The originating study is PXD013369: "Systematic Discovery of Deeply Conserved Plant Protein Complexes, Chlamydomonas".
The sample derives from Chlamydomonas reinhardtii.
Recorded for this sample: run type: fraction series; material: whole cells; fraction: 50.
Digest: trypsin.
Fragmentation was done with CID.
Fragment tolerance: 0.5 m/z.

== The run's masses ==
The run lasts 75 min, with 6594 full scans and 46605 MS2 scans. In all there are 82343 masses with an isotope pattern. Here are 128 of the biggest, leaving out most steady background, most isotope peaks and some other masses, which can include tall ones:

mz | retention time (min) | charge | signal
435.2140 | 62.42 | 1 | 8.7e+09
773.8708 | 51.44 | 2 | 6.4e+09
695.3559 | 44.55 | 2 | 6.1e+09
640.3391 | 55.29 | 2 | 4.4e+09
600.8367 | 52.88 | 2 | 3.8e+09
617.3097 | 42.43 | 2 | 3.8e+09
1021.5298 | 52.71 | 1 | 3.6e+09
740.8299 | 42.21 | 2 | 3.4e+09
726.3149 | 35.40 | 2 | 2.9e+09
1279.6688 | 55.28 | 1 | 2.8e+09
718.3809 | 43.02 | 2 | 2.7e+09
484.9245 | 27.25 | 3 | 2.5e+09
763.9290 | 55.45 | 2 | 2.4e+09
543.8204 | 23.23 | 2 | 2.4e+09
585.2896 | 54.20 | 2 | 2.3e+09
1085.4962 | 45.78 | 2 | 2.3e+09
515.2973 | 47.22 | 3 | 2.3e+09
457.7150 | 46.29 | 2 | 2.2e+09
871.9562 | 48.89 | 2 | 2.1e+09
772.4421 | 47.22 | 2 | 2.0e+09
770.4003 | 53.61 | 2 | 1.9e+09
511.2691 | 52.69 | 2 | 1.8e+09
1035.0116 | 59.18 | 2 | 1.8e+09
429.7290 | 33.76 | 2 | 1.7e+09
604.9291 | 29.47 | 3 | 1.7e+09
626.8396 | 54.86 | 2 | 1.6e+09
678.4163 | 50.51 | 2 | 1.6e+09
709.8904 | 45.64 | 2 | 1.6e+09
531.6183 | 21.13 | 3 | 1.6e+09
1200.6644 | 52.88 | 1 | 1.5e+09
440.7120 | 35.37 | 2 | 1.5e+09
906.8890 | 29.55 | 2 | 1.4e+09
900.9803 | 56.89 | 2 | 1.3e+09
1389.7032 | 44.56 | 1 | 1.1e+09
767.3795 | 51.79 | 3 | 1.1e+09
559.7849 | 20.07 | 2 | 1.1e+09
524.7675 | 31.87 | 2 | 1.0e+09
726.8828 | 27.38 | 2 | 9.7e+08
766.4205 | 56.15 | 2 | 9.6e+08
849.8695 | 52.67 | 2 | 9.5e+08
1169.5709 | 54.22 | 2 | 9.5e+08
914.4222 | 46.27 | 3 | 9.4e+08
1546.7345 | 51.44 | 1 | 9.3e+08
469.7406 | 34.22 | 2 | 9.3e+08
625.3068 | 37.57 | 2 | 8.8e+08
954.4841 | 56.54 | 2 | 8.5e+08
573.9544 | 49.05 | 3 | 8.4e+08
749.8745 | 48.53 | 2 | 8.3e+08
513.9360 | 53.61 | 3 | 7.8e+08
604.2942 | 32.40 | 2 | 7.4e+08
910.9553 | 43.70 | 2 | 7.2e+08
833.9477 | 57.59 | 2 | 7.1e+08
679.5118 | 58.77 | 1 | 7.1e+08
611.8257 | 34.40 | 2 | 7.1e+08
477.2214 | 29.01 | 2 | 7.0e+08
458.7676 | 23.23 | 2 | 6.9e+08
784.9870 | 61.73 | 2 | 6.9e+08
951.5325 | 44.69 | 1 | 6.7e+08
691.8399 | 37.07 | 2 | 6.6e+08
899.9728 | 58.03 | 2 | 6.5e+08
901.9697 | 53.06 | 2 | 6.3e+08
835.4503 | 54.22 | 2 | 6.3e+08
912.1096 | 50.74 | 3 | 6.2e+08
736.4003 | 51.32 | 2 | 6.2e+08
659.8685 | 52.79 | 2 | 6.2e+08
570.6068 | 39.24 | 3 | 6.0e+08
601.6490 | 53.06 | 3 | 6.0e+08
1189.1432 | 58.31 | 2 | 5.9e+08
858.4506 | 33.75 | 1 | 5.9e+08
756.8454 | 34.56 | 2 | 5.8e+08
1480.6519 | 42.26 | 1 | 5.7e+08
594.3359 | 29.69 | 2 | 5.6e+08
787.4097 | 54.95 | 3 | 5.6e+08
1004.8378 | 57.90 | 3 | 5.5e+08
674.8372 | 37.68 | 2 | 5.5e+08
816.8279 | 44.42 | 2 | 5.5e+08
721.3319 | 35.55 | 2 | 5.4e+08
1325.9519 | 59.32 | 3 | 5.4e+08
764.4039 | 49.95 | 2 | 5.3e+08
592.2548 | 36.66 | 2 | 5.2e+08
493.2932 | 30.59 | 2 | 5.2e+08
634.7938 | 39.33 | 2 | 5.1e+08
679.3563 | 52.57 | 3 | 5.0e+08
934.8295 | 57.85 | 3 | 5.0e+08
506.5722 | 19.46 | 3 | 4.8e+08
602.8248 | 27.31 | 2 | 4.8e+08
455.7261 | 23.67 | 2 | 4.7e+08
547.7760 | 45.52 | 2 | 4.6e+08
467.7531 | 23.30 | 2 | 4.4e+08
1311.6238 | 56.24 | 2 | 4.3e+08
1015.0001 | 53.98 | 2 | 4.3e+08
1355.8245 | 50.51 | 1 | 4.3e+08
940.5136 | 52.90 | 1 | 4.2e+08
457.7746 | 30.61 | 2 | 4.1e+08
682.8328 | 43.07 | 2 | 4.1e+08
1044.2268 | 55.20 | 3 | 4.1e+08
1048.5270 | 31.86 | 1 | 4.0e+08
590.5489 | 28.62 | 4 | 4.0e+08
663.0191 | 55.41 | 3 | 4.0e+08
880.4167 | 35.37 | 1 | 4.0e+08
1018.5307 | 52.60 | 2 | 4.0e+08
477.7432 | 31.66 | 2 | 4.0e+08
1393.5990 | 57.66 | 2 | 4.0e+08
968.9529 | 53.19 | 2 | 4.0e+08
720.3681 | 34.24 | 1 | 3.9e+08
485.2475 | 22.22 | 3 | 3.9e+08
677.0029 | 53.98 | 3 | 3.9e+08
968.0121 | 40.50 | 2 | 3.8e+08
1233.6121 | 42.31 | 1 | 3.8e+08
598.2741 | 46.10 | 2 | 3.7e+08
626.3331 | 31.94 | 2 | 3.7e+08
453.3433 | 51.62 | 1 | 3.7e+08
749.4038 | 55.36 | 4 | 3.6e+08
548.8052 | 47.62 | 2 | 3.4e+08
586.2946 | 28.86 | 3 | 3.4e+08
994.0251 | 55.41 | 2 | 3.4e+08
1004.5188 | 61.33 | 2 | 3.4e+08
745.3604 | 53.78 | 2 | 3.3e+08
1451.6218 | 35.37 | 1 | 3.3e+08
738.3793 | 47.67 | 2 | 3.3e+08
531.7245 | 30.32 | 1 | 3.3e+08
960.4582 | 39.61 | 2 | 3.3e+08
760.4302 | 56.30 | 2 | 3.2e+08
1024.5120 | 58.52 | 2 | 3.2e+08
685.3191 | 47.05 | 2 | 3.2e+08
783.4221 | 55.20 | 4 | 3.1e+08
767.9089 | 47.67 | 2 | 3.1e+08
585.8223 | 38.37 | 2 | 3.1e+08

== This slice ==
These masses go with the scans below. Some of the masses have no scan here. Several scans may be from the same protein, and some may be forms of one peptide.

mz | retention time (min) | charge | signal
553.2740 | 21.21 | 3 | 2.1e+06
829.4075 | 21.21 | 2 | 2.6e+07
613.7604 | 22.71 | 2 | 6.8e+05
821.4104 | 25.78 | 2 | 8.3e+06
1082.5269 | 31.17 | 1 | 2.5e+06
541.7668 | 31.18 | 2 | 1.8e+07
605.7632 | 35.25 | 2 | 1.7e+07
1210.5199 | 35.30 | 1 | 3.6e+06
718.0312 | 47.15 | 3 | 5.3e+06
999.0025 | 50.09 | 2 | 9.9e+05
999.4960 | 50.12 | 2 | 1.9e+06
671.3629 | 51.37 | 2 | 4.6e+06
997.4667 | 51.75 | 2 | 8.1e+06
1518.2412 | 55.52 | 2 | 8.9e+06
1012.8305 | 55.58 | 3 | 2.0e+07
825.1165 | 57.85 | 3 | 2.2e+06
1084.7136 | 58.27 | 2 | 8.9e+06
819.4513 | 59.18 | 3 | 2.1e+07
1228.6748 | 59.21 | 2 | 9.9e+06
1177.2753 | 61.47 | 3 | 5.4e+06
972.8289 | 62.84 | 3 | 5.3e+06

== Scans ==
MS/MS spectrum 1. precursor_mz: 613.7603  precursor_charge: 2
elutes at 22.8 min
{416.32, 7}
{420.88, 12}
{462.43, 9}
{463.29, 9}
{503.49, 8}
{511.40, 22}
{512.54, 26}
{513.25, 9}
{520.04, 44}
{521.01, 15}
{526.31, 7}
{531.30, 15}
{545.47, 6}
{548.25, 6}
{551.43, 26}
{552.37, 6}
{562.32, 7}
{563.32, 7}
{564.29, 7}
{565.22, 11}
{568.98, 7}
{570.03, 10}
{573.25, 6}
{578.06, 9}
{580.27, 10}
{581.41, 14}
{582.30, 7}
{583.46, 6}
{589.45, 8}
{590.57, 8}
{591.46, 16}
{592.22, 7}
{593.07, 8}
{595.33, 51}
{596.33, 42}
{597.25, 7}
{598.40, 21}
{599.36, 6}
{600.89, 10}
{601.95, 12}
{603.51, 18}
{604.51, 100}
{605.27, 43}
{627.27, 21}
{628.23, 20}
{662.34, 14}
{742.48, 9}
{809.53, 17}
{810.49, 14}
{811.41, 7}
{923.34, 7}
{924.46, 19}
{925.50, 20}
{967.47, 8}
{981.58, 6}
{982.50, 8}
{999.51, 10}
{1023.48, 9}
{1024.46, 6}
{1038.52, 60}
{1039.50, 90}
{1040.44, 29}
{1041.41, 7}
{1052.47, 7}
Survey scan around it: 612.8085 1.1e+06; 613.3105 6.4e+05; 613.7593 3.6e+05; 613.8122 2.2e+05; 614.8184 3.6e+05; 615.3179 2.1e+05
Best hit: SDTNM[Oxidation]MDQLR (confidence 99%)
Protein: Uncharacterized protein (CHLRE_10g447300v5, A8HZC5)
Labelled peaks: 416.32 y3; 462.43 y7²⁺; 531.30 y4; 548.25 b5-NH3; 565.22 b5; 604.51 precursor-H2O²⁺; 662.34 y5; 809.53 y6; 923.34 y7; 1052.47 b9

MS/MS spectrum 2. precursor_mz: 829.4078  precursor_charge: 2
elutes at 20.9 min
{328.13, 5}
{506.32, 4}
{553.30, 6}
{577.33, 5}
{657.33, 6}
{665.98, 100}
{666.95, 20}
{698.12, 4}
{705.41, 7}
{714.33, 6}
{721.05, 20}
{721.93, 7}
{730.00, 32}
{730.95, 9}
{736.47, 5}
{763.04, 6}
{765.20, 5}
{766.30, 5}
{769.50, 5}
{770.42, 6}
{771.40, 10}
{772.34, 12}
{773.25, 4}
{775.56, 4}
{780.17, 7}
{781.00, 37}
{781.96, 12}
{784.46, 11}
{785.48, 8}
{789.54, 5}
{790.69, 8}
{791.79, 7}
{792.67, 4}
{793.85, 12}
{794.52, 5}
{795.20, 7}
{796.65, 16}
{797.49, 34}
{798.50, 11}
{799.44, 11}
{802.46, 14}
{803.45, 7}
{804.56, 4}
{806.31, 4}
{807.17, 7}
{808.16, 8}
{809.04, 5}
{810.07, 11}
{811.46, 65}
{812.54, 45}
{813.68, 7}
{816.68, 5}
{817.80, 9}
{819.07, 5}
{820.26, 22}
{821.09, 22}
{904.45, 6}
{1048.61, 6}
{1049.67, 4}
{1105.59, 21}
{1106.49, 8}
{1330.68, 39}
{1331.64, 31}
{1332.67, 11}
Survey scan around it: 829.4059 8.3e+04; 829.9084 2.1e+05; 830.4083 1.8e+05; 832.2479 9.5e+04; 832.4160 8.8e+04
Best hit: AQQPGAGGSAQQAAM[Oxidation]LR (confidence 99%)
Protein: Uncharacterized protein (CHLRE_10g447300v5, A8HZC5)
Labelled peaks: 328.13 b3; 506.32 y4; 553.30 b6; 577.33 y5; 665.98 y14²⁺; 705.41 y6; 721.05 y15-H2O²⁺; 730.00 y15²⁺; 736.47 b9-H2O; 793.85 y16²⁺; 820.26 precursor-H2O²⁺; 904.45 y8; 1048.61 y10; 1049.67 y10 13C; 1105.59 y11; 1106.49 y11 13C; 1330.68 y14; 1331.64 y14 13C

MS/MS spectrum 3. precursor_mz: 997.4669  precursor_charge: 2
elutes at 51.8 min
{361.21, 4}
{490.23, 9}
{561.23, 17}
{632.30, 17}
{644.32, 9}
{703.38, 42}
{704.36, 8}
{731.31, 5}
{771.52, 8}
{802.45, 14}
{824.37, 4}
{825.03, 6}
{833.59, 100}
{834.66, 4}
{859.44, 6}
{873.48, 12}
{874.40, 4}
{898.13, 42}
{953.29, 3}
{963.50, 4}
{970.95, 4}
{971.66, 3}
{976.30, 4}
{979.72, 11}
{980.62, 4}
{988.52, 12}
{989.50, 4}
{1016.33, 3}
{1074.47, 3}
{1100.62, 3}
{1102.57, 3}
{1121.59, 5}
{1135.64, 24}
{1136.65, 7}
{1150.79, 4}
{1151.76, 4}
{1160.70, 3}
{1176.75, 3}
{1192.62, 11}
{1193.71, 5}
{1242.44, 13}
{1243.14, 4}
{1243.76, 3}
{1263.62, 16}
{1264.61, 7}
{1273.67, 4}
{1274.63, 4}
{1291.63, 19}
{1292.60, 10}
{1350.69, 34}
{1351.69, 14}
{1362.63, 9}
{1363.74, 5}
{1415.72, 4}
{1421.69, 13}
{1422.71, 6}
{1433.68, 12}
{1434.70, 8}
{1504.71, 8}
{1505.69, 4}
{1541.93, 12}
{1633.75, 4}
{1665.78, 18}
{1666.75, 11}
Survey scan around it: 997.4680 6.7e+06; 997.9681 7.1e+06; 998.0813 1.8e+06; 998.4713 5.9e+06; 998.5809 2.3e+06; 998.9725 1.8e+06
Best hit: AQEPFASQFDAVAAAEEGR (confidence 99%)
Protein: AB hydrolase-1 domain-containing protein (CHLRE_03g193700v5, A0A2K3DYK2)
Labelled peaks: 361.21 y3; 490.23 y4; 561.23 y5; 632.30 y6; 644.32 b6; 703.38 y7; 704.36 y7 13C; 731.31 b7; 802.45 y8; 824.37 y16-H2O²⁺; 833.59 y16²⁺; 859.44 b8; 873.48 y9; 874.40 y9 13C; 898.13 y17²⁺; 1121.59 b10; 1135.64 y11; 1136.65 y11 13C; 1192.62 b11; 1193.71 b11 13C; 1263.62 y12; 1264.61 y12 13C; 1273.67 b12-H2O; 1291.63 b12; 1292.60 b12 13C; 1350.69 y13; 1351.69 y13 13C; 1362.63 b13; 1363.74 b13 13C; 1415.72 b14-H2O; 1421.69 y14; 1422.71 y14 13C; 1433.68 b14; 1434.70 b14 13C; 1504.71 b15; 1505.69 b15 13C; 1633.75 b16; 1665.78 y16; 1666.75 y16 13C

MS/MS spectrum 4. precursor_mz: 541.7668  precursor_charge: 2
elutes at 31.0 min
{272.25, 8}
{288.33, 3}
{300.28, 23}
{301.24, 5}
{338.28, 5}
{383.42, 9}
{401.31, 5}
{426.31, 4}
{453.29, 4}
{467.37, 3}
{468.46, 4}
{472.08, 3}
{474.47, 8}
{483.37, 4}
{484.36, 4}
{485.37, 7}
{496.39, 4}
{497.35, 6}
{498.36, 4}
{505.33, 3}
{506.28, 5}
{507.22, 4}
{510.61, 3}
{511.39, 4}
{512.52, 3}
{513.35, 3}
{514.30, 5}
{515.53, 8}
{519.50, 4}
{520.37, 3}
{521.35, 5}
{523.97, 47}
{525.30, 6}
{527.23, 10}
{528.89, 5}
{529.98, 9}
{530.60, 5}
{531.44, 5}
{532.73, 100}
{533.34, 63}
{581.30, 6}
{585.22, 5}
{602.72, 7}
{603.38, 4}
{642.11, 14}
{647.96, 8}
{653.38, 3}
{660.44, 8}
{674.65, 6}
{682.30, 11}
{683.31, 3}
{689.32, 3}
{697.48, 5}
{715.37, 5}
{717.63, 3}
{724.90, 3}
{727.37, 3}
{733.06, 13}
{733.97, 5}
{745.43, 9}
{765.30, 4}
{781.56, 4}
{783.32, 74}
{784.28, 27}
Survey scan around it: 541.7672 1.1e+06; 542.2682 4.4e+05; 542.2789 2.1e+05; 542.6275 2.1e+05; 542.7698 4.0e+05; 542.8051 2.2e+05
Best hit: LWTTNEYR (confidence 99%)
Protein: AB hydrolase-1 domain-containing protein (CHLRE_03g193700v5, A0A2K3DYK2)
Labelled peaks: 272.25 a2; 300.28 b2; 338.28 y2; 383.42 b3-H2O or y6-H2O²⁺; 401.31 b3; 467.37 y3; 484.36 b4-H2O; 532.73 precursor-H2O²⁺; 581.30 y4; 682.30 y5; 683.31 y5 13C; 727.37 b6-H2O; 745.43 b6; 783.32 y6; 784.28 y6 13C

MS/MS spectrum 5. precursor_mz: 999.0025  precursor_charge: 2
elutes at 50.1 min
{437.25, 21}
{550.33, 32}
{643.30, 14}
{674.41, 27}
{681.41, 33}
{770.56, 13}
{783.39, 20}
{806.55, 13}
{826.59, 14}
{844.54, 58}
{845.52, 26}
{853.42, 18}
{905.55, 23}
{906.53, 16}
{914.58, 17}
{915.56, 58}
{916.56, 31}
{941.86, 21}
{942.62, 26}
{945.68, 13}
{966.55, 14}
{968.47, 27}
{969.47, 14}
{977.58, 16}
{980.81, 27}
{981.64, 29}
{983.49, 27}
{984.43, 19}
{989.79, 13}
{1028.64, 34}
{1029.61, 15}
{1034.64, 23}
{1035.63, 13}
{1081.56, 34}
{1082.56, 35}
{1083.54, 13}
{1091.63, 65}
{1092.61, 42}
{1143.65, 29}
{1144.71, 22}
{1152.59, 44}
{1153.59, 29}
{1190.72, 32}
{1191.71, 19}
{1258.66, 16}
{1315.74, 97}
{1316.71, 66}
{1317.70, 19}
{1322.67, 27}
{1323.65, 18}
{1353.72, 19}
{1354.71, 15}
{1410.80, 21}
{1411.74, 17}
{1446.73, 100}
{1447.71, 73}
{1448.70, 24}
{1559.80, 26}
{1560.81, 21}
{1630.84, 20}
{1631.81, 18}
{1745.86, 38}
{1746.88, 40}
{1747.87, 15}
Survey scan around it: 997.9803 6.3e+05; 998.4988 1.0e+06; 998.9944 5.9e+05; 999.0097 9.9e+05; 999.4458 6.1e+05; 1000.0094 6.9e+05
Best hit: IHDAIMGDDIAGLQEELR as its M+1 isotope (confidence 90%)
Protein: Uncharacterized protein (CHLRE_10g447300v5, A8HZC5)
Labelled peaks: 437.25 b4; 550.33 b5; 674.41 y5; 681.41 b6; 770.56 y6-NH3; 826.59 y7-H2O; 844.54 y7; 845.52 y7 13C; 853.42 b8; 915.56 y8; 916.56 y8 13C; 968.47 b9; 969.47 b9 13C; 989.79 precursor-H2O²⁺; 1028.64 y9; 1029.61 y9 13C; 1081.56 b10; 1143.65 y10; 1144.71 y10 13C; 1152.59 b11; 1153.59 b11 13C; 1258.66 y11; 1315.74 y12; 1316.71 y12 13C; 1322.67 b13; 1323.65 b13 13C; 1446.73 y13; 1447.71 y13 13C; 1559.80 y14; 1560.81 y14 13C; 1630.84 y15; 1631.81 y15 13C; 1745.86 y16; 1746.88 y16 13C

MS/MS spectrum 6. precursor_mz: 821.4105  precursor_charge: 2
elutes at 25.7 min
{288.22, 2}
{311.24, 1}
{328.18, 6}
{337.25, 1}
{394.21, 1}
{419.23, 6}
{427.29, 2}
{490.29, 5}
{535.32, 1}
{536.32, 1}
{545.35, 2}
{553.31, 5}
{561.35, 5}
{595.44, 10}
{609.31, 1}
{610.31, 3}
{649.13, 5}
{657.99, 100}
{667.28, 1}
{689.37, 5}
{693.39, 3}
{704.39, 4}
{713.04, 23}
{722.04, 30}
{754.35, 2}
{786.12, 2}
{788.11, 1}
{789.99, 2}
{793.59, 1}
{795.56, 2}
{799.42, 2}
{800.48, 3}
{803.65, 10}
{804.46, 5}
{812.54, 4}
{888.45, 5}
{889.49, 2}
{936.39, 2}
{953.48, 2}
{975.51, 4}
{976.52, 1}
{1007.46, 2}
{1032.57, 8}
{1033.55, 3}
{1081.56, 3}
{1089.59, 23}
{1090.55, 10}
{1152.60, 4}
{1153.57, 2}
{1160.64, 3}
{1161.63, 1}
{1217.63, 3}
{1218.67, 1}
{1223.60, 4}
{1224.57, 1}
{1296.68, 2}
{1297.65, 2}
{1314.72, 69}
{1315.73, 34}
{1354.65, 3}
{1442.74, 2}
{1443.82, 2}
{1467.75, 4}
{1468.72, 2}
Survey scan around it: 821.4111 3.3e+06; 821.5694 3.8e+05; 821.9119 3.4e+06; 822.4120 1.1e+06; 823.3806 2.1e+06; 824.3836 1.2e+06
Compared with scan 2, this peptide measures about 15.99 Da lighter. The peaks in common include that scan's b3 and b6. Shifted by that mass: that scan's y4 to 490.29, y5 to 561.35, y6 to 689.37, y8 to 888.45, y10 to 1032.57.
Best hit: AQQPGAGGSAQQAAMLR (confidence 99%)
Protein: Uncharacterized protein (CHLRE_10g447300v5, A8HZC5)
Labelled peaks: 288.22 y2; 328.18 b3; 419.23 y3; 490.29 y4; 535.32 b6-H2O; 536.32 b6-NH3; 553.31 b6; 561.35 y5; 610.31 b7; 657.99 y14²⁺; 689.37 y6; 713.04 y15-H2O²⁺; 722.04 y15²⁺; 754.35 b9; 786.12 y16²⁺; 799.42 y7-H2O; 800.48 y7-NH3; 812.54 precursor-H2O²⁺; 888.45 y8; 889.49 y8 13C; 953.48 b11; 975.51 y9; 976.52 y9 13C; 1032.57 y10; 1033.55 y10 13C; 1081.56 b12; 1089.59 y11; 1090.55 y11 13C; 1152.60 b13; 1153.57 b13 13C; 1160.64 y12; 1161.63 y12 13C; 1217.63 y13; 1218.67 y13 13C; 1223.60 b14; 1224.57 b14 13C; 1296.68 y14-H2O; 1314.72 y14; 1315.73 y14 13C; 1354.65 b15; 1442.74 y15; 1443.82 y15 13C; 1467.75 b16; 1468.72 b16 13C

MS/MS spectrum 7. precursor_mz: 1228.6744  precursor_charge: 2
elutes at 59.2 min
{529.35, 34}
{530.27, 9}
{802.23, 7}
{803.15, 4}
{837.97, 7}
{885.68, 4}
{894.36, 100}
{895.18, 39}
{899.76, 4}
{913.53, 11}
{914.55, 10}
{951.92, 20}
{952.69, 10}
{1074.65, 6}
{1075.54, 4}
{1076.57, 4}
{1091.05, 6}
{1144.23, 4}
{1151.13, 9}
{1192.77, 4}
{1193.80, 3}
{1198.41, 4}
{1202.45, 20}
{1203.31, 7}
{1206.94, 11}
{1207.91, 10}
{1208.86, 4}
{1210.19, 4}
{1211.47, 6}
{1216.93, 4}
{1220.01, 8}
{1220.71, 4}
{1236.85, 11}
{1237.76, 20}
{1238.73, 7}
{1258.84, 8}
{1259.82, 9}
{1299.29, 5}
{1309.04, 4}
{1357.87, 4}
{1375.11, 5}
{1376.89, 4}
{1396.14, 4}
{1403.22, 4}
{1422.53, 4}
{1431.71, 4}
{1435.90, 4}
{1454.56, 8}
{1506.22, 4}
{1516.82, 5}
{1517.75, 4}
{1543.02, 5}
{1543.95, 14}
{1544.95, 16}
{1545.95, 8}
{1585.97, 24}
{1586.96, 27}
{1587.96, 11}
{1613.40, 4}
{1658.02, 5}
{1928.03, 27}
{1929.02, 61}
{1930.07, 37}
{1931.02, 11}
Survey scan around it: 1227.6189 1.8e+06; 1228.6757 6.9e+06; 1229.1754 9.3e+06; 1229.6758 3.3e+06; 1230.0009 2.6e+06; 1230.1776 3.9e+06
Best hit: FMFEDLAPLRPLLPTADVLAAR (confidence 90%)
Protein: AB hydrolase-1 domain-containing protein (CHLRE_03g193700v5, A0A2K3DYK2)
Labelled peaks: 529.35 y5; 530.27 y5 13C; 802.23 y15²⁺; 894.36 y17²⁺; 913.53 y9; 951.92 y18²⁺; 1192.77 a10; 1202.45 b10-H2O; 1203.31 b10-H2O 13C; 1220.71 b10; 1236.85 y12; 1543.95 b13; 1544.95 b13 13C; 1585.97 y15-NH3; 1586.96 y15-NH3 13C; 1928.03 b17

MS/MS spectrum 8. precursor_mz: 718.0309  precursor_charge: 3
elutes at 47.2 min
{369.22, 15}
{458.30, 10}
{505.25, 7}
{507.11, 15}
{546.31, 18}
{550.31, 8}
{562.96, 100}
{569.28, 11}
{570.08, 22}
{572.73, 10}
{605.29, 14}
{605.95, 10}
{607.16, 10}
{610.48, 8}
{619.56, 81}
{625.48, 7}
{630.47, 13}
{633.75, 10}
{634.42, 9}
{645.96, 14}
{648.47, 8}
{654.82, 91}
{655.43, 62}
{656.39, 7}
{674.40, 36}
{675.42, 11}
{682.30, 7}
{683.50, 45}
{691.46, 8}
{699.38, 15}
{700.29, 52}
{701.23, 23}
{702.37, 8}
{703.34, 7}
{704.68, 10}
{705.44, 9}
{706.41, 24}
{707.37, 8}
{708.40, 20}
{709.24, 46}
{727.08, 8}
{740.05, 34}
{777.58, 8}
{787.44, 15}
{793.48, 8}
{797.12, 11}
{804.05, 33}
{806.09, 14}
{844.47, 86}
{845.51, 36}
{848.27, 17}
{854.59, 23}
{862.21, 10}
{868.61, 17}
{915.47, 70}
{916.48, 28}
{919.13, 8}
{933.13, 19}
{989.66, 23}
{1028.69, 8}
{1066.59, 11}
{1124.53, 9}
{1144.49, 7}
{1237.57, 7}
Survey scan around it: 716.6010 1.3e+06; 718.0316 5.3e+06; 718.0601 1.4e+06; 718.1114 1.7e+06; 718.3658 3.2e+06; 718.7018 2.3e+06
Best hit: RIHDAIMGDDIAGLQEELR (confidence 99%)
Protein: Uncharacterized protein (CHLRE_10g447300v5, A8HZC5)
Labelled peaks: 458.30 y8²⁺; 546.31 y4; 562.96 b10²⁺; 610.48 b11-H2O²⁺; 619.56 b11²⁺; 645.96 b12-H2O²⁺; 654.82 b12²⁺; 674.40 y5; 675.42 y5 13C; 683.50 b13²⁺; 706.41 b6; 707.37 b6 13C; 740.05 b14²⁺; 787.44 y6; 804.05 b15²⁺; 844.47 y7; 845.51 y7 13C; 868.61 b16²⁺; 915.47 y8; 916.48 y8 13C; 933.13 b17²⁺ or y17-H2O²⁺; 989.66 b18²⁺ or y18-H2O²⁺; 1028.69 y9; 1124.53 b10; 1237.57 b11

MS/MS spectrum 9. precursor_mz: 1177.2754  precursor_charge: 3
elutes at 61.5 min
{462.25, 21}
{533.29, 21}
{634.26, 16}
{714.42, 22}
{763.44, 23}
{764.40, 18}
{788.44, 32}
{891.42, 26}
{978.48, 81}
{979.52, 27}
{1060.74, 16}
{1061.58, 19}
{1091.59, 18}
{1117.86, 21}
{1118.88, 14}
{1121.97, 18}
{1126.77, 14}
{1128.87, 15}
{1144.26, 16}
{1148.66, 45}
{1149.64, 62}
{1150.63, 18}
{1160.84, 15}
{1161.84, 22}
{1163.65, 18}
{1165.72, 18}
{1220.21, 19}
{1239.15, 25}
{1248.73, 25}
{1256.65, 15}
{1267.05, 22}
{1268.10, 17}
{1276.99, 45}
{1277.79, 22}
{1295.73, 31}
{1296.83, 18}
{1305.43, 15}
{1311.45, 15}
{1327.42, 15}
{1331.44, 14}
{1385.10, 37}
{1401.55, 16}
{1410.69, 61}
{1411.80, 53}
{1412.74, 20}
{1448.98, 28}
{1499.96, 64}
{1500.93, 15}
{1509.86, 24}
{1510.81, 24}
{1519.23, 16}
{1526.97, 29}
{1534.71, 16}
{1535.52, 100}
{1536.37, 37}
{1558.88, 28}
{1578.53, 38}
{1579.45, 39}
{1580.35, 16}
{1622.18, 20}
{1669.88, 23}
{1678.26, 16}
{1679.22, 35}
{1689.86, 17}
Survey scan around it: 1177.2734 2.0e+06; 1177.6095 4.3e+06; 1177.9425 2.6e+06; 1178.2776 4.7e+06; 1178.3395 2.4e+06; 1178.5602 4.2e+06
Best hit: TLASNKVPTAALAYVEDLYVDFGLSQETASSIR (confidence 99%)
Protein: AB hydrolase-1 domain-containing protein (CHLRE_03g193700v5, A0A2K3DYK2)
Labelled peaks: 462.25 y4; 533.29 y5; 634.26 y6; 714.42 b7; 763.44 y7; 891.42 y8; 978.48 y9; 979.52 y9 13C; 1060.74 b20²⁺; 1091.59 y10; 1148.66 y11; 1149.64 b12-H2O; 1150.63 b12-H2O 13C; 1220.21 b23²⁺; 1276.99 b24²⁺; 1295.73 y12; 1296.83 y12 13C; 1311.45 b25-H2O²⁺; 1410.69 y13; 1411.80 y13 13C; 1448.98 b27²⁺; 1509.86 y14; 1510.81 y14 13C; 1534.71 b29²⁺; 1578.53 b30²⁺; 1622.18 b31²⁺

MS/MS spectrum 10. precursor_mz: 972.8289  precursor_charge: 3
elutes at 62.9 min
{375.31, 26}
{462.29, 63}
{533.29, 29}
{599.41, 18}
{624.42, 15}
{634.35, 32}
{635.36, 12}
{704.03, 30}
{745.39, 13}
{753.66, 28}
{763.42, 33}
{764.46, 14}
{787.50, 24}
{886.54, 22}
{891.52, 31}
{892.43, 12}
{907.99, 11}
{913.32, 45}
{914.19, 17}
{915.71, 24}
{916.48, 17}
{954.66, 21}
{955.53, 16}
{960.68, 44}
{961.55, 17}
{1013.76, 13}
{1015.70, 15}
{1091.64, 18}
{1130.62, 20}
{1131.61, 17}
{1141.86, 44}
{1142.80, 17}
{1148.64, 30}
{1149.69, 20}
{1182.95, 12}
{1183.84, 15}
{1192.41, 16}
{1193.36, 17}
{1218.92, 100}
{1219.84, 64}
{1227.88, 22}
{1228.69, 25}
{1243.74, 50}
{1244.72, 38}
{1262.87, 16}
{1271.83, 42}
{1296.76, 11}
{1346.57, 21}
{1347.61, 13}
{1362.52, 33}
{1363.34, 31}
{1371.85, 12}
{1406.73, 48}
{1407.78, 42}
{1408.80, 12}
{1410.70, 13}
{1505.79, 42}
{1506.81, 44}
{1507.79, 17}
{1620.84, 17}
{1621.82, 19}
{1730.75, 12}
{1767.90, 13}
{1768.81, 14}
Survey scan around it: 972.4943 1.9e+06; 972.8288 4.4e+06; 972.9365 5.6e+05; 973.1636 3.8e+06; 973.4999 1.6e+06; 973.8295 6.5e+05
Best hit: VPTAALAYVEDLYVDFGLSQETASSIR as its M+1 isotope (confidence 99%)
Protein: AB hydrolase-1 domain-containing protein (CHLRE_03g193700v5, A0A2K3DYK2)
Labelled peaks: 375.31 y3; 462.29 y4; 533.29 y5; 624.42 b7; 634.35 y6; 635.36 y6 13C; 704.03 b13²⁺; 745.39 y7-H2O; 753.66 b14²⁺; 763.42 y7; 764.46 y7 13C; 787.50 b8; 886.54 b9; 891.52 y8; 892.43 y8 13C; 913.32 b17²⁺; 960.68 b18-H2O²⁺; 1015.70 y18²⁺ or b10; 1091.64 y10; 1130.62 b11; 1141.86 b21²⁺; 1148.64 y11; 1149.69 y11 13C; 1192.41 b22²⁺; 1218.92 b23-H2O²⁺; 1227.88 b23²⁺; 1243.74 b12; 1244.72 b12 13C; 1362.52 b26-H2O²⁺; 1406.73 b13; 1407.78 b13 13C; 1410.70 y13; 1505.79 b14; 1506.81 b14 13C; 1620.84 b15; 1621.82 b15 13C; 1767.90 b16; 1768.81 b16 13C

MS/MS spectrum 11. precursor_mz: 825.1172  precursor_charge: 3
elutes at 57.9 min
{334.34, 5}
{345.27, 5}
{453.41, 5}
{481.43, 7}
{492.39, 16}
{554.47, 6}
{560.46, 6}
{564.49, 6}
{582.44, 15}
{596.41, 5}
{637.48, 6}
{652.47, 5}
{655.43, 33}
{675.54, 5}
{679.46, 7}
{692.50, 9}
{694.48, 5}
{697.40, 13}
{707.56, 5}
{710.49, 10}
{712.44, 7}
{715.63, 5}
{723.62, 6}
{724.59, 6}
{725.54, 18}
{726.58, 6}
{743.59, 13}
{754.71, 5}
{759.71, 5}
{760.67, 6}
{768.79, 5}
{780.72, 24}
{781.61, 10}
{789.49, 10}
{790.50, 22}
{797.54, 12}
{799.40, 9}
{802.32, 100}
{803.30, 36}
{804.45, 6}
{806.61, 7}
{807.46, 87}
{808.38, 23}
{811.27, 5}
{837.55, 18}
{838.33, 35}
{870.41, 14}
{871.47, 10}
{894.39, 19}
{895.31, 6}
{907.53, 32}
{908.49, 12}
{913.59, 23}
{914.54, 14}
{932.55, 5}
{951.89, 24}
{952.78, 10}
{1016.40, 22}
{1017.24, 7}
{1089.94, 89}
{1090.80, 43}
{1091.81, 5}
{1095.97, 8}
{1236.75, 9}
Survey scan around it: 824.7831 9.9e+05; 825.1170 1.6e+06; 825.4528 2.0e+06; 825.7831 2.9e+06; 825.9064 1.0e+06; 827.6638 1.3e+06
Best hit: FM[Oxidation]FEDLAPLRPLLPTADVLAAR as its M+1 isotope (confidence 99%)
Protein: AB hydrolase-1 domain-containing protein (CHLRE_03g193700v5, A0A2K3DYK2)
Labelled peaks: 697.40 y7-H2O or y13²⁺; 780.72 b13²⁺; 799.40 b6 or y8-NH3; 802.32 y15²⁺; 837.55 y16²⁺; 870.41 b7; 894.39 y17²⁺; 913.59 y9; 914.54 y9 13C; 951.89 y18²⁺; 1016.40 y19²⁺; 1089.94 y20²⁺; 1236.75 y12 or b10

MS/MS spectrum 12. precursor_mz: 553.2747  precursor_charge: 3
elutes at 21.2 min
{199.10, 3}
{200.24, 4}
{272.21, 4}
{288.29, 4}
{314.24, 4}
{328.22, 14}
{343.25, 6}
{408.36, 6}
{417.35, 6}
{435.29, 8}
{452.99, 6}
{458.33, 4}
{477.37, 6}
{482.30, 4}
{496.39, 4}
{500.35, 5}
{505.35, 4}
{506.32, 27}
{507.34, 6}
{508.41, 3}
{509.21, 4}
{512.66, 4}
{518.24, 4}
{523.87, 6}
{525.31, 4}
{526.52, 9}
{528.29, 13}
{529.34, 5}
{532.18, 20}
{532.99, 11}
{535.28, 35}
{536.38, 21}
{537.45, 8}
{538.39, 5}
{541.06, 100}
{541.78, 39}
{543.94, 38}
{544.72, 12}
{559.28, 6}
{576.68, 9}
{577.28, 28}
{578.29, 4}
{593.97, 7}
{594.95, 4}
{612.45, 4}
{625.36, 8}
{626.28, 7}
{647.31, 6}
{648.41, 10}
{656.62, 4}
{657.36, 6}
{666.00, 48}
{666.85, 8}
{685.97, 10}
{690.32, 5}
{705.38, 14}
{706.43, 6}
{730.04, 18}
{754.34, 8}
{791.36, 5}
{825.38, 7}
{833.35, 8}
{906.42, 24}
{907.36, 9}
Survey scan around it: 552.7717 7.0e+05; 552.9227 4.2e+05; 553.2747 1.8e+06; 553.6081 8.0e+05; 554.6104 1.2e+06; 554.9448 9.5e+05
The same neutral mass as scan 2, at another charge and at about the same time. Recurring here: that scan's b3, y4, y5, y6, y14²⁺ and y15²⁺.
Best hit: AQQPGAGGSAQQAAM[Oxidation]LR (confidence 99%)
Protein: Uncharacterized protein (CHLRE_10g447300v5, A8HZC5)
Labelled peaks: 200.24 b2; 288.29 y2; 328.22 b3; 435.29 y3; 482.30 b5; 496.39 y9²⁺; 506.32 y4; 507.34 y4 13C; 532.18 b12-H2O²⁺; 535.28 b6-H2O; 541.06 b12²⁺; 576.68 b13²⁺; 577.28 y5; 578.29 y5 13C; 666.00 y14²⁺; 685.97 b15²⁺; 705.38 y6; 706.43 y6 13C; 730.04 y15²⁺; 754.34 b9; 825.38 b10; 833.35 y7

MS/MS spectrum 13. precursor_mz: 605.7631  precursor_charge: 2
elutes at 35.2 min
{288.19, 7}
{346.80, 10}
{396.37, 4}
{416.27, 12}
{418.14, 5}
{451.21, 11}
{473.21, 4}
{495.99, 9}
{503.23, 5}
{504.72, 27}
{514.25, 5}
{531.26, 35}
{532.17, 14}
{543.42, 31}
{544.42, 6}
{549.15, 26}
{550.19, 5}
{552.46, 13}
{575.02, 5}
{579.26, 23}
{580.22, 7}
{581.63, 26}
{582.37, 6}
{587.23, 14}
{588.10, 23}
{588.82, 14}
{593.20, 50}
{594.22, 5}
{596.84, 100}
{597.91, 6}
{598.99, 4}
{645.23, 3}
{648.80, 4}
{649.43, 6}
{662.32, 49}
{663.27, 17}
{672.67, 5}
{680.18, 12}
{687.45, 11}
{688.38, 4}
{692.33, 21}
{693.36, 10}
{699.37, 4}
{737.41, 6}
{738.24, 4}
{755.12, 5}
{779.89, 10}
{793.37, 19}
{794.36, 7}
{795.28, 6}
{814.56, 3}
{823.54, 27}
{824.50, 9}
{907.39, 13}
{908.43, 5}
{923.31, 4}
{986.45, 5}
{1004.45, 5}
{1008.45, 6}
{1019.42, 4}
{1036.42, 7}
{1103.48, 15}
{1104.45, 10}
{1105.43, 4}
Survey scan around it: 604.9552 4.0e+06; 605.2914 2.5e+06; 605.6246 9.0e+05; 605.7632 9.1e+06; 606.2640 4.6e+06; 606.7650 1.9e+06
Against scan 1, the neutral mass is about 15.99 Da lighter. Recurring here: that scan's y3, y4 and y5. Shifted by that mass: that scan's b5 to 549.15, b9 to 1036.42, y6 to 793.37, y7 to 907.39.
Best hit: SDTNMMDQLR (confidence 99%)
Protein: Uncharacterized protein (CHLRE_10g447300v5, A8HZC5)
Labelled peaks: 288.19 y2; 416.27 y3; 418.14 b4; 504.72 y8²⁺; 514.25 y4-NH3; 531.26 y4; 549.15 b5; 550.19 b5 13C; 596.84 precursor-H2O²⁺; 645.23 y5-NH3; 662.32 y5; 663.27 y5 13C; 680.18 b6; 793.37 y6; 794.36 y6 13C; 795.28 b7; 907.39 y7; 908.43 y7 13C; 923.31 b8; 1008.45 y8; 1019.42 b9-NH3; 1036.42 b9

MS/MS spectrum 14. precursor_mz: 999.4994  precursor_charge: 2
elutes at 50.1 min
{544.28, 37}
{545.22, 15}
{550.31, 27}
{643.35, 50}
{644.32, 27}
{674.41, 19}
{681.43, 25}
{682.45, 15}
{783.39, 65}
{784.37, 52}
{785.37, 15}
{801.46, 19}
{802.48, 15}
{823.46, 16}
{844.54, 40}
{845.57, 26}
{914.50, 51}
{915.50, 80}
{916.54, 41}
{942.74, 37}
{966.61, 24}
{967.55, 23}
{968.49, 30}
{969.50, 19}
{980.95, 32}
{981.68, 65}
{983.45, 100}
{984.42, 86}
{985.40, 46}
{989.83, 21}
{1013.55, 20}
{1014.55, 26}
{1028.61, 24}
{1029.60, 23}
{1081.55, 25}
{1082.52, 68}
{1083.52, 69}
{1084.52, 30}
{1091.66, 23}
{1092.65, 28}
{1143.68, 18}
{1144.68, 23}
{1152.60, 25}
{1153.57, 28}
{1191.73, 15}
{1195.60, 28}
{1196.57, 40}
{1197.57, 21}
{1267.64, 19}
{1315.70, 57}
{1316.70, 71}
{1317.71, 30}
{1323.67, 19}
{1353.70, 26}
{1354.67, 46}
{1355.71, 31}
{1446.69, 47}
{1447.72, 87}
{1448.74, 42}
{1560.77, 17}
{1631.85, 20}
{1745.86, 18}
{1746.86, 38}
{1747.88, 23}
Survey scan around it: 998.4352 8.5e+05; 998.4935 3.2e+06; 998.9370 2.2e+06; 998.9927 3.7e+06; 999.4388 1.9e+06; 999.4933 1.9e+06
Best hit: IHDAIMGDDIAGLQEELR as its M+2 isotope (confidence 90%)
Protein: Uncharacterized protein (CHLRE_10g447300v5, A8HZC5)
Labelled peaks: 550.31 b5; 674.41 y5; 681.43 b6; 682.45 b6 13C; 844.54 y7; 845.57 y7 13C; 915.50 y8; 916.54 y8 13C; 968.49 b9; 969.50 b9 13C; 989.83 precursor-H2O²⁺; 1028.61 y9; 1081.55 b10; 1143.68 y10; 1152.60 b11; 1315.70 y12; 1446.69 y13; 1745.86 y16

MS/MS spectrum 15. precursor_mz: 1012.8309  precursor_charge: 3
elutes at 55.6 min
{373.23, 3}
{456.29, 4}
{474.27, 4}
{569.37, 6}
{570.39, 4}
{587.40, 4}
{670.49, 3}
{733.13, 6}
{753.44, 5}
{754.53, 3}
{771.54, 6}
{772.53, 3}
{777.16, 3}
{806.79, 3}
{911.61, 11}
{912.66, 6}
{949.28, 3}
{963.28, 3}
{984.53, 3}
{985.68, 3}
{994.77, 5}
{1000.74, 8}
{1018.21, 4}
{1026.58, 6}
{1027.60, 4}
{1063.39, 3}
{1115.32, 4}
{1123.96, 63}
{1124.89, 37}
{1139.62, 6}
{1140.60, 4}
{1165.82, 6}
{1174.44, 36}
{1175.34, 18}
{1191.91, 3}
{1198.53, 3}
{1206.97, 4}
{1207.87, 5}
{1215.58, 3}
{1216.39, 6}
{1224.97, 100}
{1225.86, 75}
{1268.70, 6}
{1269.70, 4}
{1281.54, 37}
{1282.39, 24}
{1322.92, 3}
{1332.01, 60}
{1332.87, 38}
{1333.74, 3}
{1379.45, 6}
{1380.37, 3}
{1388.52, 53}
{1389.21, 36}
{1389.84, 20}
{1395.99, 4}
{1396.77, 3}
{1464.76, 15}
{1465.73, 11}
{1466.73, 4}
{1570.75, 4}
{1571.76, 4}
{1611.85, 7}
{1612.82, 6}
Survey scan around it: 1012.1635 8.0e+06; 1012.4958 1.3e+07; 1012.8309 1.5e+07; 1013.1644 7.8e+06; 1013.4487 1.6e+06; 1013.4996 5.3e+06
Best hit: MQLTITTPDGEHVFPVEIDGSTSFADVK as its M+2 isotope (confidence 90%)
Protein: Uncharacterized protein (CHLRE_10g447300v5, A8HZC5)
Labelled peaks: 373.23 b3; 474.27 b4; 569.37 b5-H2O; 587.40 b5; 670.49 b6-H2O; 733.13 y14²⁺; 771.54 b7-H2O; 911.61 y9; 912.66 y9 13C; 984.53 b9-NH3; 1026.58 y10; 1027.60 y10 13C; 1123.96 y21²⁺; 1139.62 y11; 1140.60 y11 13C; 1174.44 y22²⁺; 1224.97 y23²⁺; 1268.70 y12; 1269.70 y12 13C; 1281.54 y24²⁺; 1332.01 y25²⁺; 1388.52 y26²⁺; 1464.76 y14; 1465.73 y14 13C; 1570.75 b14; 1571.76 b14 13C; 1611.85 y15; 1612.82 y15 13C

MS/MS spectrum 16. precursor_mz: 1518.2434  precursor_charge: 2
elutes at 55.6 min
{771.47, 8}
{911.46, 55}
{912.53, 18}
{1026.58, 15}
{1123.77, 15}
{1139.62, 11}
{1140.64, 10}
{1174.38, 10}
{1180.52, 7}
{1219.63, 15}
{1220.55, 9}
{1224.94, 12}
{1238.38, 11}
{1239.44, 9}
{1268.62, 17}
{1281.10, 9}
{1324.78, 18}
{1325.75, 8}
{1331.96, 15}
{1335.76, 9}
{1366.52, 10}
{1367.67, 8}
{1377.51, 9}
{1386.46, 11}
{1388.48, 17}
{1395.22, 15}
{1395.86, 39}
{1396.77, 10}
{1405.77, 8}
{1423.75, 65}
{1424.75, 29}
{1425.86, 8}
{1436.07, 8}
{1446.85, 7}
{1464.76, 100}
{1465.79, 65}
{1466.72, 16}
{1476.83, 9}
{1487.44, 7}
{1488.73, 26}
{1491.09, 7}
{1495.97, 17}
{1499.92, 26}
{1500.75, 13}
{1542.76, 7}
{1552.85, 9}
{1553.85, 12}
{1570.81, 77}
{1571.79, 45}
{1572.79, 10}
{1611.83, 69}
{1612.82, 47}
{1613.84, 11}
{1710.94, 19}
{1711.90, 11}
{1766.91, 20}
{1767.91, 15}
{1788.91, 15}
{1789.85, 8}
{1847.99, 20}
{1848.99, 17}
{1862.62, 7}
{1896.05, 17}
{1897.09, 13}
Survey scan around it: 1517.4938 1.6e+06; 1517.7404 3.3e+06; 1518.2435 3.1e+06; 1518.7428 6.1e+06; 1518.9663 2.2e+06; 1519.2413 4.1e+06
Best hit: MQLTITTPDGEHVFPVEIDGSTSFADVK as its M+1 isotope (confidence 99%)
Protein: Uncharacterized protein (CHLRE_10g447300v5, A8HZC5)
Labelled peaks: 771.47 b7-H2O; 911.46 y9; 912.53 y9 13C; 1026.58 y10; 1123.77 y21²⁺; 1139.62 y11; 1174.38 y22²⁺; 1268.62 y12; 1281.10 y24²⁺; 1324.78 b12; 1325.75 b12 13C; 1331.96 y25²⁺; 1367.67 y13; 1388.48 y26²⁺; 1395.22 b26²⁺; 1405.77 b13-H2O; 1423.75 b13; 1424.75 b13 13C; 1446.85 y14-H2O; 1464.76 y14; 1465.79 y14 13C; 1542.76 a14; 1552.85 b14-H2O; 1553.85 b14-NH3; 1570.81 b14; 1571.79 b14 13C; 1611.83 y15; 1612.82 y15 13C; 1710.94 y16; 1711.90 y16 13C; 1766.91 b16; 1767.91 b16 13C; 1847.99 y17; 1848.99 y17 13C; 1896.05 b17; 1897.09 b17 13C

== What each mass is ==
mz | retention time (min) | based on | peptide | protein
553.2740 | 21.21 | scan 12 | AQQPGAGGSAQQAAM[Oxidation]LR | Uncharacterized protein (A8HZC5)
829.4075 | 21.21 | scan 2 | AQQPGAGGSAQQAAM[Oxidation]LR | Uncharacterized protein (A8HZC5)
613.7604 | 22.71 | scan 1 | SDTNM[Oxidation]MDQLR | Uncharacterized protein (A8HZC5)
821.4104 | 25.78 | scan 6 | AQQPGAGGSAQQAAMLR | Uncharacterized protein (A8HZC5)
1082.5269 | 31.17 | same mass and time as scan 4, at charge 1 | LWTTNEYR | AB hydrolase-1 domain-containing protein (A0A2K3DYK2)
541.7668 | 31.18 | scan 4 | LWTTNEYR | AB hydrolase-1 domain-containing protein (A0A2K3DYK2)
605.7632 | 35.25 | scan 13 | SDTNMMDQLR | Uncharacterized protein (A8HZC5)
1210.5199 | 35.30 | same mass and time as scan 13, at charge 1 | SDTNMMDQLR | Uncharacterized protein (A8HZC5)
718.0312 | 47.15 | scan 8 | RIHDAIMGDDIAGLQEELR | Uncharacterized protein (A8HZC5)
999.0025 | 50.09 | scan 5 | IHDAIMGDDIAGLQEELR as its M+1 isotope | Uncharacterized protein (A8HZC5)
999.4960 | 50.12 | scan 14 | IHDAIMGDDIAGLQEELR as its M+2 isotope | Uncharacterized protein (A8HZC5)
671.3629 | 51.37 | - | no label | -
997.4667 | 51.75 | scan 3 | AQEPFASQFDAVAAAEEGR | AB hydrolase-1 domain-containing protein (A0A2K3DYK2)
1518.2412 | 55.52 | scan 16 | MQLTITTPDGEHVFPVEIDGSTSFADVK as its M+1 isotope | Uncharacterized protein (A8HZC5)
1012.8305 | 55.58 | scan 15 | MQLTITTPDGEHVFPVEIDGSTSFADVK as its M+2 isotope | Uncharacterized protein (A8HZC5)
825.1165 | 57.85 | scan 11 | FM[Oxidation]FEDLAPLRPLLPTADVLAAR as its M+1 isotope | AB hydrolase-1 domain-containing protein (A0A2K3DYK2)
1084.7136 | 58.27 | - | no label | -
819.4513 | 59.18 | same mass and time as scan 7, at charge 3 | FMFEDLAPLRPLLPTADVLAAR | AB hydrolase-1 domain-containing protein (A0A2K3DYK2)
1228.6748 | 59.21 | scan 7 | FMFEDLAPLRPLLPTADVLAAR | AB hydrolase-1 domain-containing protein (A0A2K3DYK2)
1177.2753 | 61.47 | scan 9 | TLASNKVPTAALAYVEDLYVDFGLSQETASSIR | AB hydrolase-1 domain-containing protein (A0A2K3DYK2)
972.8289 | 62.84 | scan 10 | VPTAALAYVEDLYVDFGLSQETASSIR as its M+1 isotope | AB hydrolase-1 domain-containing protein (A0A2K3DYK2)

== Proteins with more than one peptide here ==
- Scans 1, 2, 5, 6, 8, 12, 13, 14, 15 and 16: 5 peptides of Uncharacterized protein (CHLRE_10g447300v5, A8HZC5). These scans cover residues 1-28, 91-107, 125-134 and 139-157 of its 472 residues.
- Scans 3, 4, 7, 9, 10 and 11: 5 peptides of AB hydrolase-1 domain-containing protein (CHLRE_03g193700v5, A0A2K3DYK2). These scans cover residues 362-380, 392-413, 424-456 and 460-467 of its 492 residues.